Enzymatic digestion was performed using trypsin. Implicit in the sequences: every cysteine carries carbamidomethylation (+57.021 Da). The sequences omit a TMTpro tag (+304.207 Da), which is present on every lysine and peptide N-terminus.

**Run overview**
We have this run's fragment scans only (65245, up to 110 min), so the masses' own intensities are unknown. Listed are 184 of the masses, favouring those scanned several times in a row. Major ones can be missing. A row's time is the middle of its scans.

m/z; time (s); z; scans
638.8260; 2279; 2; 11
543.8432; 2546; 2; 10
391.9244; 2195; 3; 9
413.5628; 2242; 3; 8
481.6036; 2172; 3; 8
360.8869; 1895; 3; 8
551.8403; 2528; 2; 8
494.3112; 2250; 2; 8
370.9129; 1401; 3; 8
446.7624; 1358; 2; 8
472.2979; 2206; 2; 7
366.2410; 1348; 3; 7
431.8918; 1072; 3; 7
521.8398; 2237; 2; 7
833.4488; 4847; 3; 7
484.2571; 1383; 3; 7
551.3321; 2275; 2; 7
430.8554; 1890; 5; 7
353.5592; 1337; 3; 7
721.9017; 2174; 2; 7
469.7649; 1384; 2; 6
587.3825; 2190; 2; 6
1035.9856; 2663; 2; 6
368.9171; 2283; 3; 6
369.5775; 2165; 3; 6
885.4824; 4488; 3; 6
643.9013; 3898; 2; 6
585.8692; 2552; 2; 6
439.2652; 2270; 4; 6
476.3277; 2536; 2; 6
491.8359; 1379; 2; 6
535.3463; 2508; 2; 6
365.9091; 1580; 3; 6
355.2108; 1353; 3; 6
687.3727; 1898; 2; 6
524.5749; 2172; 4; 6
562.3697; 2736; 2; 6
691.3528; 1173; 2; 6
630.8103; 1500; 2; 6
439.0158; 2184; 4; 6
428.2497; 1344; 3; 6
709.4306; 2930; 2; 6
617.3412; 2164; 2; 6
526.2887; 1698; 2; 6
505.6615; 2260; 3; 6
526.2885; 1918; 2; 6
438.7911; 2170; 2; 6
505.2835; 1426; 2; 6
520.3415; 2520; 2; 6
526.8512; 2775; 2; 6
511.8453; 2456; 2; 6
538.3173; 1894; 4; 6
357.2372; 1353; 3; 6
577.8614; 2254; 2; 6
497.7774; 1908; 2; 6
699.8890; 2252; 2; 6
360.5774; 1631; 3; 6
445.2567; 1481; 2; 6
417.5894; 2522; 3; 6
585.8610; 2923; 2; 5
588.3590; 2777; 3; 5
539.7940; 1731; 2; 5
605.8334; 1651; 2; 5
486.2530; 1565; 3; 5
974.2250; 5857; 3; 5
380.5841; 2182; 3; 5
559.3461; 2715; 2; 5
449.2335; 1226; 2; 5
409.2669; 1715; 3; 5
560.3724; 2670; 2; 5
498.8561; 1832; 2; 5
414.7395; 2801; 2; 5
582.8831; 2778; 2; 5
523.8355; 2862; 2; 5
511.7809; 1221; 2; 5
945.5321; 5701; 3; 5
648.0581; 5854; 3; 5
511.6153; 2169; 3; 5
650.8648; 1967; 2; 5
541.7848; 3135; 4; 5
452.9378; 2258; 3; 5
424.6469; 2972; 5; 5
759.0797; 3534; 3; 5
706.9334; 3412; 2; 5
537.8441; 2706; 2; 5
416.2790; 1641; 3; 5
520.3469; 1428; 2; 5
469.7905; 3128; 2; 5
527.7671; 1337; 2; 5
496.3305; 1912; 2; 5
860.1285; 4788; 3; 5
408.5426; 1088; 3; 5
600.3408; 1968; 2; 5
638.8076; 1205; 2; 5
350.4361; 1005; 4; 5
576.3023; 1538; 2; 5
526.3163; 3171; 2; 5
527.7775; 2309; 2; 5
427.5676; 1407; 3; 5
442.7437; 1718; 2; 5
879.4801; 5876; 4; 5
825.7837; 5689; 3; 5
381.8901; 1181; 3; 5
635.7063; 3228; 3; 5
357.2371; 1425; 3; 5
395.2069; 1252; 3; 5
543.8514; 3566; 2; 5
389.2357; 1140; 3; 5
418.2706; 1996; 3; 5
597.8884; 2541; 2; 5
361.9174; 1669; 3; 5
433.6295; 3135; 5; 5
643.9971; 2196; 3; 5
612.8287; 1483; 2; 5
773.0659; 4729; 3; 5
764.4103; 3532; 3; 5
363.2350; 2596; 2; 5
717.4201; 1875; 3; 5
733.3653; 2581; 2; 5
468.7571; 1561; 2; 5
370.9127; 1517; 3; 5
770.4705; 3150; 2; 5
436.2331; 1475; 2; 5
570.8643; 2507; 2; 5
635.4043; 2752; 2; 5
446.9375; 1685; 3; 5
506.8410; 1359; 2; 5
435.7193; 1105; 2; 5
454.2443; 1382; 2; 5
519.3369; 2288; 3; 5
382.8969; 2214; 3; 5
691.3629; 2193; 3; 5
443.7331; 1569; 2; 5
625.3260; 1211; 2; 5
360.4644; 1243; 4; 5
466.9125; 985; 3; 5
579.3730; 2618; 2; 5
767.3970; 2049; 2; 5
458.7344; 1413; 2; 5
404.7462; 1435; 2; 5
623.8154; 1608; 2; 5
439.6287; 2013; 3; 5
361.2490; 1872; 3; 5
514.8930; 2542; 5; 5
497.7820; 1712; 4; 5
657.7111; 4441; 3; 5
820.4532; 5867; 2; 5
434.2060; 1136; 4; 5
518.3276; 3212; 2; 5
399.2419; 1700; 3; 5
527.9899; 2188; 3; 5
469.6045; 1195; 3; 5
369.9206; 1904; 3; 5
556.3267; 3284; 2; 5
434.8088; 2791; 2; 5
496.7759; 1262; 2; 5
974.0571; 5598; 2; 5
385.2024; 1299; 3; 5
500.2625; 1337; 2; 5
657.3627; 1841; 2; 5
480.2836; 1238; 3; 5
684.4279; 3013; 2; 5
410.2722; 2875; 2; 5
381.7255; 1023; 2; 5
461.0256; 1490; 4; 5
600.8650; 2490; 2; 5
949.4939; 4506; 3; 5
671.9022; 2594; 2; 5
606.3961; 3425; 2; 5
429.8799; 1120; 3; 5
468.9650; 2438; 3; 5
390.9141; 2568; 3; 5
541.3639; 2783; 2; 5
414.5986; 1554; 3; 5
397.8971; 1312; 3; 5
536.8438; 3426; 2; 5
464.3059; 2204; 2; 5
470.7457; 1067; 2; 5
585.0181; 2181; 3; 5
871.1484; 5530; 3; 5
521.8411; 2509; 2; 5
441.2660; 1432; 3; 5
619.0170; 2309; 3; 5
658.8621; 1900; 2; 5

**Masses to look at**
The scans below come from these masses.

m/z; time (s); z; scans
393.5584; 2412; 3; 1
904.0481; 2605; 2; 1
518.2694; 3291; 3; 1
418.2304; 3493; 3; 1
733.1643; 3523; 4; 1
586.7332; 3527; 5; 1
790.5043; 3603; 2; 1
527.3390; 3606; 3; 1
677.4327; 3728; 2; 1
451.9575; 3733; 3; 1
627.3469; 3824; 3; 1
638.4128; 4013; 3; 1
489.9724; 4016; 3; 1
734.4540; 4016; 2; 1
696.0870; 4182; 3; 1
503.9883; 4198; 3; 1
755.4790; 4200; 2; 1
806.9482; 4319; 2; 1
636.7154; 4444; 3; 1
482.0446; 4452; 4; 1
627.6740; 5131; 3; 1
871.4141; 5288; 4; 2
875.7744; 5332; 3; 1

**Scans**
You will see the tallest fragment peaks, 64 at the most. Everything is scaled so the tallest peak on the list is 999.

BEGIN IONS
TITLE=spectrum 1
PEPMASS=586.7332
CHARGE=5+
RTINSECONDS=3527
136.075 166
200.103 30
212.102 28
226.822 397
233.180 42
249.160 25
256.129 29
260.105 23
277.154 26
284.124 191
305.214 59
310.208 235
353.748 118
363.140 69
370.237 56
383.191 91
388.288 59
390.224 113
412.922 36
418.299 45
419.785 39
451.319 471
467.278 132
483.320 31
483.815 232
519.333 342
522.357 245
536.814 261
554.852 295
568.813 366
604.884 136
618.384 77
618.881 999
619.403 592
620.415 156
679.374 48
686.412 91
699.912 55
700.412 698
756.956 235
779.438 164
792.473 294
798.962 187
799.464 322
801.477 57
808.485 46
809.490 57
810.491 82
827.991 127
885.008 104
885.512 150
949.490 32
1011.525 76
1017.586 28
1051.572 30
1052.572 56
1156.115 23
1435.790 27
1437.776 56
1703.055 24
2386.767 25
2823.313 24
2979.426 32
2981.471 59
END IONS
Shortlist:
#1 KTQAAQYIAANPGEVCPAK (secure)
Fragment assignments: 136.075 -> imm. Y; 200.103 -> internal QA; 212.102 -> internal NP; 249.160 -> internal YI-CO; 260.105 -> internal VC; 277.154 -> internal YI; 284.124 -> internal PGE; 305.214 -> intact tag; 310.208 -> y3^2+; 383.191 -> internal PGEV; 390.224 -> y4^2+; 419.785 -> b2^2+; 451.319 -> y1; 483.815 -> b3^2+; 519.333 -> b4^2+; 522.357 -> y2; 554.852 -> b5^2+; 618.881 -> b6^2+; 619.403 -> y3; 700.412 -> b7^2+; 756.956 -> b8^2+; 779.438 -> y4; 792.473 -> b9^2+; 827.991 -> b10^2+; 885.008 -> b11^2+; 885.512 -> b11^2+ 13C; 1156.115 -> b16^2+

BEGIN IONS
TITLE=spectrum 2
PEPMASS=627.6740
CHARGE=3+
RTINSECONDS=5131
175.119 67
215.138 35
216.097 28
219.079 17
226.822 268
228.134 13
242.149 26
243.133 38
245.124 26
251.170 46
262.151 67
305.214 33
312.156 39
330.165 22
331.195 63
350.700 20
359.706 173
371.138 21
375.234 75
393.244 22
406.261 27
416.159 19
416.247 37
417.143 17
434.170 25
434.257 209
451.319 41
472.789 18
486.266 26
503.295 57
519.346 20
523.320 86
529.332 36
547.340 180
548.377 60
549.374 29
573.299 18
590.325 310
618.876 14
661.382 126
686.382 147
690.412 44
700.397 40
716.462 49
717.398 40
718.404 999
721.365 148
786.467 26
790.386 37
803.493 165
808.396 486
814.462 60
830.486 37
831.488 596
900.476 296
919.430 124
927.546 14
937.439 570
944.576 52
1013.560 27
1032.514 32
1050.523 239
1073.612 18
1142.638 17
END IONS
Shortlist:
#1 EINGLIESMSQISR (secure)
Fragment assignments: 175.119 -> y1; 215.138 -> internal IE-CO; 216.097 -> internal SQ; 219.079 -> internal SM; 228.134 -> internal IN; 242.149 -> internal QI; 243.133 -> internal IE; 245.124 -> y2-NH3; 262.151 -> y2; 305.214 -> intact tag; 312.156 -> internal IES-H2O; 330.165 -> internal IES; 375.234 -> y3; 406.261 -> a1; 434.170 -> internal SMSQ; 434.257 -> b1; 486.266 -> y4-NH3; 503.295 -> y4; 519.346 -> a2; 529.332 -> b2-H2O; 547.340 -> b2; 573.299 -> y5-NH3; 590.325 -> y5; 661.382 -> b3; 690.412 -> a4; 700.397 -> b4-H2O; 718.404 -> b4; 721.365 -> y6; 790.386 -> y7-H2O; 803.493 -> a5; 808.396 -> y7; 814.462 -> b5-NH3; 831.488 -> b5; 919.430 -> y8-H2O; 927.546 -> b6-NH3; 937.439 -> y8; 944.576 -> b6; 1032.514 -> y9-H2O; 1050.523 -> y9; 1073.612 -> b7; 1142.638 -> b8-H2O

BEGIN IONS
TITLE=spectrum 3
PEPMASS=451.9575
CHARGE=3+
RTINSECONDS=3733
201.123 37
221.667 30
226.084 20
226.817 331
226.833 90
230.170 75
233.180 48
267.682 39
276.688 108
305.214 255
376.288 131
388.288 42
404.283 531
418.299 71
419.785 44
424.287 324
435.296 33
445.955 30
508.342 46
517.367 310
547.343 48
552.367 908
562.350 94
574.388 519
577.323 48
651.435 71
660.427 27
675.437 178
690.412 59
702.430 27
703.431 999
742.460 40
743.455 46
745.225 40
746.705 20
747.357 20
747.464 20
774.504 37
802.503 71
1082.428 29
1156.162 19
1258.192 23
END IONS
Shortlist:
#1 VLGEVTK (probable)
Fragment assignments: 201.123 -> internal VT; 267.682 -> y2-H2O^2+; 276.688 -> y2^2+; 305.214 -> intact tag; 376.288 -> a1; 404.283 -> b1; 445.955 -> parent-H2O^3+; 517.367 -> b2; 552.367 -> y2; 574.388 -> b3; 651.435 -> y3; 675.437 -> a4; 703.431 -> b4; 774.504 -> a5; 802.503 -> b5

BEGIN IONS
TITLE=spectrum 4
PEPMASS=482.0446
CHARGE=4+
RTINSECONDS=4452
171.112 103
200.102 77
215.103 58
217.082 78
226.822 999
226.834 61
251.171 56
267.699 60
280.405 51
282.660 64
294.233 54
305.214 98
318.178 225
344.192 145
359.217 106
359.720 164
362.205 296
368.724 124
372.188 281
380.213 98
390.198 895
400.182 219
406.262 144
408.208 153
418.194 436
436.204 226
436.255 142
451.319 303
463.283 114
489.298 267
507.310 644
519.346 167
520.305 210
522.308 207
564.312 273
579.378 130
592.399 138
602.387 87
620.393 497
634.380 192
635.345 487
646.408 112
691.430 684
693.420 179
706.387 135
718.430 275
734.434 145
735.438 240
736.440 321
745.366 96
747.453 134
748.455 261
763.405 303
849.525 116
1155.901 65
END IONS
Shortlist:
#1 TTIAVDTIINQK (secure)
Fragment assignments: 305.214 -> intact tag; 406.262 -> b1; 451.319 -> y1; 489.298 -> b2-H2O; 507.310 -> b2; 579.378 -> y2; 592.399 -> a3; 602.387 -> b3-H2O; 620.393 -> b3; 691.430 -> b4; 693.420 -> y3

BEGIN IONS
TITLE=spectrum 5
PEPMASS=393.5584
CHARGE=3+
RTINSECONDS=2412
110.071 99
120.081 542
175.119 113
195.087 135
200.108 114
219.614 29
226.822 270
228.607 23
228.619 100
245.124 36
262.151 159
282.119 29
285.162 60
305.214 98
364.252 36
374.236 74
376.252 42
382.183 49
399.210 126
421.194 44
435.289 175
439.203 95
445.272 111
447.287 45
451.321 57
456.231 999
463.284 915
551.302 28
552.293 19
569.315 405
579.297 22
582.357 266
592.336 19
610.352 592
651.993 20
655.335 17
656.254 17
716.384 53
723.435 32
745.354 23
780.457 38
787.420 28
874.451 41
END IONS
Shortlist:
#1 SAFLGHSR (secure)
Fragment assignments: 110.071 -> imm. H; 120.081 -> imm. F; 175.119 -> y1; 195.087 -> internal GH; 200.108 -> y3^2+; 219.614 -> y4-H2O^2+; 228.619 -> y4^2+; 245.124 -> y2-NH3; 262.151 -> y2; 282.119 -> internal GHS; 285.162 -> y5^2+; 305.214 -> intact tag; 364.252 -> a1; 382.183 -> y3-NH3; 399.210 -> y3; 435.289 -> a2; 439.203 -> y4-NH3; 445.272 -> b2-H2O; 456.231 -> y4; 463.284 -> b2; 551.302 -> y5-H2O; 552.293 -> y5-NH3; 569.315 -> y5; 582.357 -> a3; 592.336 -> b3-H2O; 610.352 -> b3; 716.384 -> y6; 723.435 -> b4; 780.457 -> b5; 787.420 -> y7

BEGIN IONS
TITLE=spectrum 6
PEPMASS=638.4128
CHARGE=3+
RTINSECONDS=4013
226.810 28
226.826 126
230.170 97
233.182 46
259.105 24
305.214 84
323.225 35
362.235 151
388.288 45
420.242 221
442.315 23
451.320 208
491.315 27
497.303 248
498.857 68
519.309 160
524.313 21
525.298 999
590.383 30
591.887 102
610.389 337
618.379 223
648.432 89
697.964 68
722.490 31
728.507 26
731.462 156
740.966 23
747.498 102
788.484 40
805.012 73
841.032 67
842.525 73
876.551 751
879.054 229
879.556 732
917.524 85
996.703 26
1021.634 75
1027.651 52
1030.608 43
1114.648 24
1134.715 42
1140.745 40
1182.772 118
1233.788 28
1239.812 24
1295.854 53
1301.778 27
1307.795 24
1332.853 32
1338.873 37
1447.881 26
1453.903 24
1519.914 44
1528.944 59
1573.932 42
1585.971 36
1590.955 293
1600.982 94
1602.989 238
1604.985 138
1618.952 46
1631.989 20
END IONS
Shortlist:
#1 DVVIGELKK (secure)
Fragment assignments: 305.214 -> intact tag; 420.242 -> b1; 442.315 -> y2^2+; 451.320 -> y1; 491.315 -> a2; 498.857 -> y3^2+; 519.309 -> b2; 590.383 -> a3; 591.887 -> y5^2+; 618.379 -> b3; 648.432 -> y6^2+; 697.964 -> y7^2+; 731.462 -> b4; 747.498 -> y8^2+; 788.484 -> b5; 917.524 -> b6; 996.703 -> y3; 1030.608 -> b7; 1182.772 -> y5; 1295.854 -> y6

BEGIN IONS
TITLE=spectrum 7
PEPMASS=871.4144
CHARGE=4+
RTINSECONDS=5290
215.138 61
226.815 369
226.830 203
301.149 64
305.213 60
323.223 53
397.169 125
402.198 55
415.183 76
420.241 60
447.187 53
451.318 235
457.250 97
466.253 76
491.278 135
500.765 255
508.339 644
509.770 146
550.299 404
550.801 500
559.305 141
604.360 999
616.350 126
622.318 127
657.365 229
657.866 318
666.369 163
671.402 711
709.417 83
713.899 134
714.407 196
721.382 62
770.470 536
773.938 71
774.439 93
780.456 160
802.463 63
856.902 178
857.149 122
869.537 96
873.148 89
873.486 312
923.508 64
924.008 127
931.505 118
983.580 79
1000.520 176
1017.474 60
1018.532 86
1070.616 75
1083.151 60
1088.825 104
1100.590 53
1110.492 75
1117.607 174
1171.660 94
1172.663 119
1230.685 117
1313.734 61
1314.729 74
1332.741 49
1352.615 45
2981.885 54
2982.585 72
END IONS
Shortlist: none found

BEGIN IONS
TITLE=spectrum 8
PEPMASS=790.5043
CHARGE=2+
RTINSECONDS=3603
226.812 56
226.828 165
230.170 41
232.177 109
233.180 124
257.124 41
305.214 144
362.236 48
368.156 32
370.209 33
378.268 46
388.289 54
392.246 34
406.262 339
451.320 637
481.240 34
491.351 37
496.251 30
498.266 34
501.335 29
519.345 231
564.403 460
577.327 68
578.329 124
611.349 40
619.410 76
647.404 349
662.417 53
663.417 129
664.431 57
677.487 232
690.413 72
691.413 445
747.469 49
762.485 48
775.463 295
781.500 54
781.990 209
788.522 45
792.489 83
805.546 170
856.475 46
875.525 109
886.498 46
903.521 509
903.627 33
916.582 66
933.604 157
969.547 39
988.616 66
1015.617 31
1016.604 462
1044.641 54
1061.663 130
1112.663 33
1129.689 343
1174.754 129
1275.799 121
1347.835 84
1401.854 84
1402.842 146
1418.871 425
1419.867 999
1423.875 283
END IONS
Shortlist:
#1 TLQQQIIK (secure)
Fragment assignments: 257.124 -> internal QQ; 305.214 -> intact tag; 370.209 -> internal LQQ; 378.268 -> a1; 406.262 -> b1; 451.320 -> y1; 491.351 -> a2; 498.266 -> internal LQQQ; 501.335 -> b2-H2O; 519.345 -> b2; 564.403 -> y2; 619.410 -> a3; 647.404 -> b3; 677.487 -> y3; 747.469 -> a4; 775.463 -> b4; 781.500 -> parent-H2O^2+; 781.990 -> parent-NH3^2+; 788.522 -> y4-NH3; 805.546 -> y4; 875.525 -> a5; 886.498 -> b5-NH3; 903.521 -> b5; 916.582 -> y5-NH3; 933.604 -> y5; 988.616 -> a6; 1016.604 -> b6; 1044.641 -> y6-NH3; 1061.663 -> y6; 1112.663 -> b7-NH3; 1129.689 -> b7; 1174.754 -> y7

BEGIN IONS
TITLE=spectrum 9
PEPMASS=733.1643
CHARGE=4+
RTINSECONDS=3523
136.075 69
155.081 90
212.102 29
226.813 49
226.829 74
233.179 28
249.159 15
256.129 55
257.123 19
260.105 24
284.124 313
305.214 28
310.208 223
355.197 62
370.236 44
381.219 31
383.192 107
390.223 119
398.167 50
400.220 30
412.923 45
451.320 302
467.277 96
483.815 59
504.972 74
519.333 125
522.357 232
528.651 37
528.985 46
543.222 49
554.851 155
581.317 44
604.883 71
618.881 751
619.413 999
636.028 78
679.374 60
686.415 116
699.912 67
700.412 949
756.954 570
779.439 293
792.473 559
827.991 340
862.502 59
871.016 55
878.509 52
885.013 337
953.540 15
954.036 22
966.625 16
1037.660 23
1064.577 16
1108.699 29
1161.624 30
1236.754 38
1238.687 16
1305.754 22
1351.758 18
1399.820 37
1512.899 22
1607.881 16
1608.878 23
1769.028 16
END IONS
The same neutral mass as scan 1, in a different charge state and at about the same time. Recurring here: scan 1's b10^2+, b11^2+, y1, y2, y3, y3^2+, y4 and y4^2+.
Shortlist:
#1 KTQAAQYIAANPGEVCPAK (secure)
Fragment assignments: 136.075 -> imm. Y; 155.081 -> internal PG; 212.102 -> internal NP; 257.123 -> internal AAN; 260.105 -> internal VC; 284.124 -> internal PGE; 305.214 -> intact tag; 310.208 -> y3^2+; 383.192 -> internal PGEV; 390.223 -> y4^2+; 398.167 -> internal NPGE; 451.320 -> y1; 483.815 -> b3^2+; 519.333 -> b4^2+; 522.357 -> y2; 543.222 -> internal PGEVC; 554.851 -> b5^2+; 581.317 -> y8^2+; 618.881 -> b6^2+; 619.413 -> y3; 700.412 -> b7^2+; 756.954 -> b8^2+; 779.439 -> y4; 792.473 -> b9^2+; 827.991 -> b10^2+; 878.509 -> y5; 885.013 -> b11^2+; 953.540 -> b13-NH3^2+; 954.036 -> b13-NH3^2+ 13C; 966.625 -> b3; 1037.660 -> b4; 1064.577 -> y7; 1108.699 -> b5; 1161.624 -> y8; 1236.754 -> b6; 1399.820 -> b7; 1512.899 -> b8; 1769.028 -> b11

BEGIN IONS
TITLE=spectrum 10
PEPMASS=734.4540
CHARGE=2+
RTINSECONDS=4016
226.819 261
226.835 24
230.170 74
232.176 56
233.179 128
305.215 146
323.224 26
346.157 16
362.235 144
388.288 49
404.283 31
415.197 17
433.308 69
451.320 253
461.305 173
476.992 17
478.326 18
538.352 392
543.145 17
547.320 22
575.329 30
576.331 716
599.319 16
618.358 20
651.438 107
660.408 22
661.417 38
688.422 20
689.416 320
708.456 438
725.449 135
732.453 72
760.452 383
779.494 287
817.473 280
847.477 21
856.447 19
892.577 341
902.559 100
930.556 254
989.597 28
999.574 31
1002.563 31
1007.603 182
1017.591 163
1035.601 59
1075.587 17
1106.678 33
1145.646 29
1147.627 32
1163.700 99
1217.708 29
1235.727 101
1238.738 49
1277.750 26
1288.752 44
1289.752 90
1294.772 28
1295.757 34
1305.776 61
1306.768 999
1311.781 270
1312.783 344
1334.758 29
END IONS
Shortlist:
#1 GVDLAGLSK (secure)
Fragment assignments: 305.215 -> intact tag; 362.235 -> b1; 433.308 -> a2; 451.320 -> y1; 461.305 -> b2; 538.352 -> y2; 576.331 -> b3; 651.438 -> y3; 661.417 -> a4; 689.416 -> b4; 708.456 -> y4; 725.449 -> parent-H2O^2+; 732.453 -> a5; 760.452 -> b5; 779.494 -> y5; 817.473 -> b6; 892.577 -> y6; 902.559 -> a7; 930.556 -> b7; 989.597 -> y7-H2O; 999.574 -> b8-H2O; 1007.603 -> y7; 1017.591 -> b8; 1106.678 -> y8

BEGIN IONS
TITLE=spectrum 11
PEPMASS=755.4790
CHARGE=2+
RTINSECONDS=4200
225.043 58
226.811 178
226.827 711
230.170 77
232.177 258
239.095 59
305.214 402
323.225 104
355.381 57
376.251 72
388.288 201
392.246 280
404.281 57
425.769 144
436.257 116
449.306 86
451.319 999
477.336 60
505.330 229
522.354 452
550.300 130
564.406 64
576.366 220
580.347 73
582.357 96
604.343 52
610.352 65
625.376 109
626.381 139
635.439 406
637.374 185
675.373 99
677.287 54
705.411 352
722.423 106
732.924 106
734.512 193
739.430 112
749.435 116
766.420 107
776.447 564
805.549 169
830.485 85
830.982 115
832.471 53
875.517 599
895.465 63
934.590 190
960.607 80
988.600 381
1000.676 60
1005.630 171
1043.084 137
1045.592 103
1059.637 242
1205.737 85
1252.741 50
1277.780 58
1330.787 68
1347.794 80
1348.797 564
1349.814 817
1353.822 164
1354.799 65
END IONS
Shortlist:
#1 SLAEAVIAK (secure)
Fragment assignments: 305.214 -> intact tag; 392.246 -> b1; 451.319 -> y1; 477.336 -> a2; 505.330 -> b2; 522.354 -> y2; 576.366 -> b3; 635.439 -> y3; 705.411 -> b4; 734.512 -> y4; 776.447 -> b5; 805.549 -> y5; 875.517 -> b6; 934.590 -> y6; 960.607 -> a7; 988.600 -> b7; 1005.630 -> y7; 1059.637 -> b8

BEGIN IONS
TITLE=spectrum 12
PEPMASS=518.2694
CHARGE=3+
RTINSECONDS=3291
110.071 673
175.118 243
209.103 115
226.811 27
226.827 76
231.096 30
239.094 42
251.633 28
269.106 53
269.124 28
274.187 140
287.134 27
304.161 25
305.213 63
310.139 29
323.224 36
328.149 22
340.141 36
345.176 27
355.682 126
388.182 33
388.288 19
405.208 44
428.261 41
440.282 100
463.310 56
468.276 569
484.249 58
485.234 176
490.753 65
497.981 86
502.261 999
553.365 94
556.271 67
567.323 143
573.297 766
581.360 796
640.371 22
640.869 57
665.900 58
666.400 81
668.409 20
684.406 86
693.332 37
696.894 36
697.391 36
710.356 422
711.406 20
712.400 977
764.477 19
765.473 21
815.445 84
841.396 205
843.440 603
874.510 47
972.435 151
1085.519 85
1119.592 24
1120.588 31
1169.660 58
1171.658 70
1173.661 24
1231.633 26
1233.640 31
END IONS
Shortlist:
#1 YIMMHAPTER (secure)
Fragment assignments: 110.071 -> imm. H; 175.118 -> y1; 209.103 -> internal HA; 231.096 -> internal TE; 251.633 -> y4^2+; 269.106 -> internal MH; 287.134 -> y2-NH3; 304.161 -> y2; 305.213 -> intact tag; 310.139 -> internal PTE-H2O; 328.149 -> internal PTE; 340.141 -> internal MHA; 355.682 -> y6^2+; 388.182 -> y3-NH3; 405.208 -> y3; 440.282 -> a1; 468.276 -> b1; 484.249 -> y4-H2O; 485.234 -> y4-NH3; 490.753 -> b5^2+; 502.261 -> y4; 553.365 -> a2; 556.271 -> y5-NH3; 573.297 -> y5; 581.360 -> b2; 684.406 -> a3; 693.332 -> y6-NH3; 710.356 -> y6; 712.400 -> b3; 815.445 -> a4; 841.396 -> y7; 843.440 -> b4; 972.435 -> y8; 1085.519 -> y9; 1231.633 -> b8-H2O

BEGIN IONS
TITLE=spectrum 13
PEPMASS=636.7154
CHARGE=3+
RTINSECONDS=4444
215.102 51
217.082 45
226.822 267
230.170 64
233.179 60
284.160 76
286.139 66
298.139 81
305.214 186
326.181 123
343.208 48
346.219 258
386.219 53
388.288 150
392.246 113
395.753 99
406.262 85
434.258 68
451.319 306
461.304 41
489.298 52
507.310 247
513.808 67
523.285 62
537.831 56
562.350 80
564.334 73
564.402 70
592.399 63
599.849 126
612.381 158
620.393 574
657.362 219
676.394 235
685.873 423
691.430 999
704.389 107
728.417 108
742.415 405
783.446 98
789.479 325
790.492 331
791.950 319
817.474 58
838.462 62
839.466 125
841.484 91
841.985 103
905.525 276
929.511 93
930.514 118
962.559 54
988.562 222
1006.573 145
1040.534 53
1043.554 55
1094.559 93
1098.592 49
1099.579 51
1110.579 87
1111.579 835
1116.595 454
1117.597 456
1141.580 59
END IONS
Against scan 4, the neutral mass is about 17.02 Da lighter. Shared peaks include scan 4's b1, b2, b3, b4 and y1. Moved by the same mass: scan 4's y3 to 676.394.
Shortlist:
#1 TTIAVDTIIN[-17.0265]QK (uncertain)
#2 TTIAVDTIINQ[-17.0265]K (outside chance)
Fragment assignments (top candidate): 286.139 -> internal AVD; 305.214 -> intact tag; 406.262 -> b1; 451.319 -> y1; 489.298 -> b2-H2O; 507.310 -> b2; 562.350 -> y2-NH3; 592.399 -> a3; 620.393 -> b3; 676.394 -> y3; 691.430 -> b4; 789.479 -> y4; 790.492 -> b5; 905.525 -> b6; 988.562 -> b7-H2O; 1006.573 -> b7

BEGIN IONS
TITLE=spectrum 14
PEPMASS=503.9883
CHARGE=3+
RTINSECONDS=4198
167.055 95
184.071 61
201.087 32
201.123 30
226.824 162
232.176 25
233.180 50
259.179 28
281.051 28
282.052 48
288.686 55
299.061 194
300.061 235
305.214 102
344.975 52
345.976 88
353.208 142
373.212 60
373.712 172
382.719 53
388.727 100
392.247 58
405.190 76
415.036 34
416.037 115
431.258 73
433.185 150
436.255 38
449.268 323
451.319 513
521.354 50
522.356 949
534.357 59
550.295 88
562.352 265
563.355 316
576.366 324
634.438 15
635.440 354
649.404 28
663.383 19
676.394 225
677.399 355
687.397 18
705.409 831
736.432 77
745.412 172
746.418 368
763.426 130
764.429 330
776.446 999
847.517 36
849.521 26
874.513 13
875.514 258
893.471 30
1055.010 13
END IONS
Same neutral mass as scan 11, in a different charge state and at about the same time. Recurring here: scan 11's b1, b3, b4, b5, b6, y1, y2 and y3.
Shortlist:
#1 SLAEAVIAK (secure)
Fragment assignments: 201.087 -> internal AE; 305.214 -> intact tag; 392.247 -> b1; 451.319 -> y1; 522.356 -> y2; 576.366 -> b3; 635.440 -> y3; 687.397 -> b4-H2O; 705.409 -> b4; 776.446 -> b5; 847.517 -> a6; 875.514 -> b6

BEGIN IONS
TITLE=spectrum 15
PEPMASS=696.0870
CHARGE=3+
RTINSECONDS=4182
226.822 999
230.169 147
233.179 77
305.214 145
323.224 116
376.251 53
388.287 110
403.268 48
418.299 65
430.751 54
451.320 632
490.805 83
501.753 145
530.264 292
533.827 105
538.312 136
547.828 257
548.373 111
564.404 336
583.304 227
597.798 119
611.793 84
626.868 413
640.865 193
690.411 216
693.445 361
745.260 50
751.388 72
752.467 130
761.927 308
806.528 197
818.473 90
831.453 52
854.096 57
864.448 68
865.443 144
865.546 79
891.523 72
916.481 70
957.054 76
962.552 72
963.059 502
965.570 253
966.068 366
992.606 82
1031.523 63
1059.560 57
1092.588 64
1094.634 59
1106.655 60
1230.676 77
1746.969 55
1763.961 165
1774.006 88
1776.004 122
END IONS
Shortlist:
#1 KENNWLEIK (secure)
Fragment assignments: 305.214 -> intact tag; 451.320 -> y1; 490.805 -> b3^2+; 547.828 -> b4^2+; 564.404 -> y2; 640.865 -> b5^2+; 690.411 -> parent-NH3^3+; 693.445 -> y3; 761.927 -> b7^2+; 806.528 -> y4; 818.473 -> b8^2+; 992.606 -> y5; 1094.634 -> b4; 1106.655 -> y6

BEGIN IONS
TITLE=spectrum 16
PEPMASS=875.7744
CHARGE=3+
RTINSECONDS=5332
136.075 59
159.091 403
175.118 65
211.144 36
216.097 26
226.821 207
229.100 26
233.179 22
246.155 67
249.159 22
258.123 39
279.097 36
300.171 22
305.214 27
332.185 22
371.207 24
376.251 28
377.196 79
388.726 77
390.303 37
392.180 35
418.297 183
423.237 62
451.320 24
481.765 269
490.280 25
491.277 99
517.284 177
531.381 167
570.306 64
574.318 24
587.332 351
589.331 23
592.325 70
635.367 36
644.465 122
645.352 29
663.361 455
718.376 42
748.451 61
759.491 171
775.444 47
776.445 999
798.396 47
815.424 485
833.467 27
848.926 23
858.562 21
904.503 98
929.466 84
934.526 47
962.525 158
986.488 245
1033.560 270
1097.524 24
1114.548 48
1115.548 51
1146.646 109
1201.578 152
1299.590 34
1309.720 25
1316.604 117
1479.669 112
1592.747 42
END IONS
Shortlist:
#1 ADTALWALYDSQGNPMPLMAR (secure)
Fragment assignments: 136.075 -> imm. Y; 159.091 -> imm. W; 175.118 -> y1; 211.144 -> internal PL; 216.097 -> internal SQ; 229.100 -> internal PM; 246.155 -> y2; 258.123 -> internal WA; 279.097 -> internal YD; 300.171 -> internal LW; 305.214 -> intact tag; 371.207 -> internal ALW; 376.251 -> b1; 377.196 -> y3; 392.180 -> internal LYD; 490.280 -> y4; 491.277 -> b2; 570.306 -> y5-NH3; 574.318 -> b3-H2O; 587.332 -> y5; 592.325 -> b3; 635.367 -> a4; 645.352 -> b4-H2O; 663.361 -> b4; 718.376 -> y6; 748.451 -> a5; 776.445 -> b5; 798.396 -> y7-NH3; 815.424 -> y7; 929.466 -> y8; 934.526 -> a6; 962.525 -> b6; 986.488 -> y9; 1033.560 -> b7; 1097.524 -> y10-NH3; 1114.548 -> y10; 1115.548 -> y10 13C; 1146.646 -> b8; 1201.578 -> y11; 1299.590 -> y12-NH3; 1316.604 -> y12; 1479.669 -> y13; 1592.747 -> y14

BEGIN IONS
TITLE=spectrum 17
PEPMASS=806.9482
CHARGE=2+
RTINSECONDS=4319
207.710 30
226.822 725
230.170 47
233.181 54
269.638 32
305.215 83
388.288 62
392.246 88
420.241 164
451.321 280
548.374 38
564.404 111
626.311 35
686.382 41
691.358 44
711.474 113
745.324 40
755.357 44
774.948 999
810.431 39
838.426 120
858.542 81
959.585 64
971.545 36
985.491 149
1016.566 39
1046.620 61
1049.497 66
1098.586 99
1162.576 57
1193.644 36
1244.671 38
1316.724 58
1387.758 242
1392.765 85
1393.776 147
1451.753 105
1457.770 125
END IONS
Shortlist:
#1 DM[+15.9949]STFFIK (secure)
Fragment assignments: 305.215 -> intact tag; 392.246 -> a1; 420.241 -> b1; 451.321 -> y1; 564.404 -> y2; 626.311 -> a3; 691.358 -> b4-CH4SO; 711.474 -> y3; 755.357 -> b4; 774.948 -> parent-CH4SO^2+; 838.426 -> b5-CH4SO; 858.542 -> y4; 959.585 -> y5; 985.491 -> b6-CH4SO; 1046.620 -> y6; 1049.497 -> b6; 1098.586 -> b7-CH4SO; 1162.576 -> b7

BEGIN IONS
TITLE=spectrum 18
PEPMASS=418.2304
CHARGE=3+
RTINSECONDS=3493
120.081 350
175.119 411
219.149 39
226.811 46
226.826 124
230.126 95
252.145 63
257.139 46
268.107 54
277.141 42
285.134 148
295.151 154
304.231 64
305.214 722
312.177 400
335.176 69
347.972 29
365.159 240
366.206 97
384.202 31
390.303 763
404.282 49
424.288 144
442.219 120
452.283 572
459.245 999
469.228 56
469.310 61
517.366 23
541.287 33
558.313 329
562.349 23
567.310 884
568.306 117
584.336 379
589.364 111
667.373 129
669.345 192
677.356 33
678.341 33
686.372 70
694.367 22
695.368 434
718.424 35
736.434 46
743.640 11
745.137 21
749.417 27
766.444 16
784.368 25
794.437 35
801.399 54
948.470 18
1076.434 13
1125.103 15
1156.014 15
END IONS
Shortlist:
#1 FDQVFHR (secure)
Fragment assignments: 120.081 -> imm. F; 175.119 -> y1; 230.126 -> y3^2+; 257.139 -> internal FH-CO; 285.134 -> internal FH; 295.151 -> y2-NH3; 305.214 -> intact tag; 312.177 -> y2; 335.176 -> y5-NH3^2+; 384.202 -> internal VFH; 424.288 -> a1; 442.219 -> y3-NH3; 452.283 -> b1; 459.245 -> y3; 541.287 -> y4-NH3; 558.313 -> y4; 567.310 -> b2; 667.373 -> a3; 669.345 -> y5-NH3; 677.356 -> b3-H2O; 678.341 -> b3-NH3; 686.372 -> y5; 695.368 -> b3; 766.444 -> a4; 784.368 -> y6-NH3; 794.437 -> b4; 801.399 -> y6

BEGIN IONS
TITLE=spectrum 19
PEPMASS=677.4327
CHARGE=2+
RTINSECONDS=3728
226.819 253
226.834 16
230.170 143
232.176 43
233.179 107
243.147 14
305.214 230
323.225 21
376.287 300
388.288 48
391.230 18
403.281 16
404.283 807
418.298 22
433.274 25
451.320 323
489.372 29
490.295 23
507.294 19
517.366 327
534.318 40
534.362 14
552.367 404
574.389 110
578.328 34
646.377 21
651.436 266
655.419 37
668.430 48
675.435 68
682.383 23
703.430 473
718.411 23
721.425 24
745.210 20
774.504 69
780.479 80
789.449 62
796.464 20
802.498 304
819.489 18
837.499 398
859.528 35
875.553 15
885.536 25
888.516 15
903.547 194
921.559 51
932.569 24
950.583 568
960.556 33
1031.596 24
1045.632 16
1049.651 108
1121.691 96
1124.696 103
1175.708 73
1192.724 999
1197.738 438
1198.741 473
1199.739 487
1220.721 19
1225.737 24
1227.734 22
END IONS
The same neutral mass as scan 3, in a different charge state and at about the same time. Recurring here: that scan's b1, b2, b3, b4, b5, y2 and y3.
Shortlist:
#1 VLGEVTK (secure)
Fragment assignments: 305.214 -> intact tag; 376.287 -> a1; 404.283 -> b1; 451.320 -> y1; 489.372 -> a2; 517.366 -> b2; 534.362 -> y2-H2O; 552.367 -> y2; 574.389 -> b3; 651.436 -> y3; 668.430 -> parent-H2O^2+; 675.435 -> a4; 703.430 -> b4; 774.504 -> a5; 780.479 -> y4; 802.498 -> b5; 819.489 -> y5-H2O; 837.499 -> y5; 875.553 -> a6; 885.536 -> b6-H2O; 903.547 -> b6; 932.569 -> y6-H2O; 950.583 -> y6

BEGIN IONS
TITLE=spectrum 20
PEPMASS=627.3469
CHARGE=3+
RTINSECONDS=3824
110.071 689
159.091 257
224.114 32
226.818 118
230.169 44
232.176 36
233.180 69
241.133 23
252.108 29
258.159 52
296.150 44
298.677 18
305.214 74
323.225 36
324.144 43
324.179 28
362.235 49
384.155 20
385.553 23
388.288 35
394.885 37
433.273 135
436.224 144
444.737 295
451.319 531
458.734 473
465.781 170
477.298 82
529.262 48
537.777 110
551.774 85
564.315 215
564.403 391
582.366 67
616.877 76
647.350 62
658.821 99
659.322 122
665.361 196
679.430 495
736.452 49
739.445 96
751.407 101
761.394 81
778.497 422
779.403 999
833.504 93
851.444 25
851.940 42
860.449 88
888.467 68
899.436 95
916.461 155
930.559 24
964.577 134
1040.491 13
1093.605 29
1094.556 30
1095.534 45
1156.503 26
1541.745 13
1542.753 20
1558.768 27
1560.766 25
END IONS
Shortlist:
#1 GAMTNHWVDIK (secure)
Fragment assignments: 110.071 -> imm. H; 159.091 -> imm. W; 224.114 -> internal NH-CO; 252.108 -> internal NH; 296.150 -> internal HW-CO; 305.214 -> intact tag; 324.144 -> internal HW; 362.235 -> b1; 433.273 -> b2; 451.319 -> y1; 458.734 -> b6^2+; 551.774 -> b7^2+; 564.315 -> b3; 564.403 -> y2; 647.350 -> b4-H2O; 658.821 -> b9^2+; 659.322 -> b9^2+ 13C; 665.361 -> b4; 679.430 -> y3; 751.407 -> a5; 761.394 -> b5-H2O; 778.497 -> y4; 779.403 -> b5; 888.467 -> a6; 899.436 -> b6-NH3; 916.461 -> b6; 964.577 -> y5

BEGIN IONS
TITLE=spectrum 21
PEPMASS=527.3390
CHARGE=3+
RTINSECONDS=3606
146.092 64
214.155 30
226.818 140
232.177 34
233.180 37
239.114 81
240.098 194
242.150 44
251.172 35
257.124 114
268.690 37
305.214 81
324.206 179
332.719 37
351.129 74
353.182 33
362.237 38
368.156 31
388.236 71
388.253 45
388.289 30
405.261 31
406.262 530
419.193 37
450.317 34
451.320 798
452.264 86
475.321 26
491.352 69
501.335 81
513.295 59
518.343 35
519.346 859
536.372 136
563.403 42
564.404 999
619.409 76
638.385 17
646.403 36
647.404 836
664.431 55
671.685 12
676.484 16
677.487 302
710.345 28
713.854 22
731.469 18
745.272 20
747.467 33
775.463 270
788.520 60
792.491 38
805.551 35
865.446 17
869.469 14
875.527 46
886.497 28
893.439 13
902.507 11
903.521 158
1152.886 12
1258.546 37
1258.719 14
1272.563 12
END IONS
Same neutral mass as scan 8, in a different charge state and at about the same time. Recurring here: scan 8's b2, b3, b4, b5, y1, y2, y3 and y4.
Shortlist:
#1 TLQQQIIK (secure)
Fragment assignments: 214.155 -> internal LQ-CO; 242.150 -> internal LQ; 257.124 -> internal QQ; 305.214 -> intact tag; 406.262 -> b1; 451.320 -> y1; 491.352 -> a2; 501.335 -> b2-H2O; 519.346 -> b2; 564.404 -> y2; 619.409 -> a3; 647.404 -> b3; 677.487 -> y3; 747.467 -> a4; 775.463 -> b4; 788.520 -> y4-NH3; 805.551 -> y4; 875.527 -> a5; 886.497 -> b5-NH3; 903.521 -> b5

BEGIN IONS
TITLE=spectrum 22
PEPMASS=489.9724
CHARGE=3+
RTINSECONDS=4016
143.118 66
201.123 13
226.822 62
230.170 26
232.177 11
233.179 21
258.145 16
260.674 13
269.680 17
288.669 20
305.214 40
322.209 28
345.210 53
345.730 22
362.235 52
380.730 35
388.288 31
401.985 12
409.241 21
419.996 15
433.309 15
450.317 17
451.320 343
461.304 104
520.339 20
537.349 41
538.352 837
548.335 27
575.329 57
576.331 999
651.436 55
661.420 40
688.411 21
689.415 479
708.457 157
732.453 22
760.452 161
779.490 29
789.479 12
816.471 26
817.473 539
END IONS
Same neutral mass as scan 10, at another charge and at about the same time. Recurring here: scan 10's b4, b5, b6, y1, y2, y3, y4 and y5.
Shortlist:
#1 GVDLAGLSK (secure)
Fragment assignments: 201.123 -> internal LS; 258.145 -> internal GLS; 260.674 -> y2-H2O^2+; 269.680 -> y2^2+; 305.214 -> intact tag; 345.730 -> y4-H2O^2+; 362.235 -> b1; 433.309 -> a2; 451.320 -> y1; 461.304 -> b2; 520.339 -> y2-H2O; 538.352 -> y2; 548.335 -> a3; 576.331 -> b3; 651.436 -> y3; 661.420 -> a4; 689.415 -> b4; 708.457 -> y4; 732.453 -> a5; 760.452 -> b5; 779.490 -> y5; 789.479 -> a6; 817.473 -> b6

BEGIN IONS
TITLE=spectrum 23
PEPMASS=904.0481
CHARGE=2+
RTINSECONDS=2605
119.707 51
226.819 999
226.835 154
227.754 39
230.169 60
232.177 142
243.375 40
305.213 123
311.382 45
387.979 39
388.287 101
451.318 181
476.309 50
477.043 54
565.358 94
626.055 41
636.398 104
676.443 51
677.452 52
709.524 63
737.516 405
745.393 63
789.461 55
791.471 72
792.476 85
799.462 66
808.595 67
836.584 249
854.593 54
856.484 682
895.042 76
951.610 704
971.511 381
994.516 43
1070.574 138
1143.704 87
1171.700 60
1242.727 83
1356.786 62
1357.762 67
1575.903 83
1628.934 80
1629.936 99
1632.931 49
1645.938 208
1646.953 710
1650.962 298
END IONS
Shortlist:
#1 VKDGGYQK (favoured)
#2 KVDGGYQK (outside chance)
Fragment assignments (top candidate): 305.213 -> intact tag; 451.318 -> y1; 799.462 -> y4; 808.595 -> a2; 836.584 -> b2; 856.484 -> y5; 895.042 -> parent-H2O^2+; 951.610 -> b3; 971.511 -> y6; 1356.786 -> b7

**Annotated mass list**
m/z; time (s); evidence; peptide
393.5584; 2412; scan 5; SAFLGHSR
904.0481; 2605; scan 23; VKDGGYQK (uncertain)
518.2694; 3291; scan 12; YIMMHAPTER
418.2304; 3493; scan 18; FDQVFHR
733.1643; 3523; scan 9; KTQAAQYIAANPGEVCPAK
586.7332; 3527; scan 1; KTQAAQYIAANPGEVCPAK
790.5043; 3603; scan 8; TLQQQIIK
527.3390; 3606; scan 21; TLQQQIIK
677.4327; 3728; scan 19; VLGEVTK
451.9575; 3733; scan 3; VLGEVTK
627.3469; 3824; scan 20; GAMTNHWVDIK
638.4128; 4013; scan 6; DVVIGELKK
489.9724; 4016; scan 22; GVDLAGLSK
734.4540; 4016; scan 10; GVDLAGLSK
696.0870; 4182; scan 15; KENNWLEIK
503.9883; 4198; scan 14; SLAEAVIAK
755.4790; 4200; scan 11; SLAEAVIAK
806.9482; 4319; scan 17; DM[+15.9949]STFFIK
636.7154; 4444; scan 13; TTIAVDTIIN[-17.0265]QK (uncertain)
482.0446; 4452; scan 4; TTIAVDTIINQK
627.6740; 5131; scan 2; EINGLIESMSQISR
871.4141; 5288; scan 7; no label
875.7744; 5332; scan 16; ADTALWALYDSQGNPMPLMAR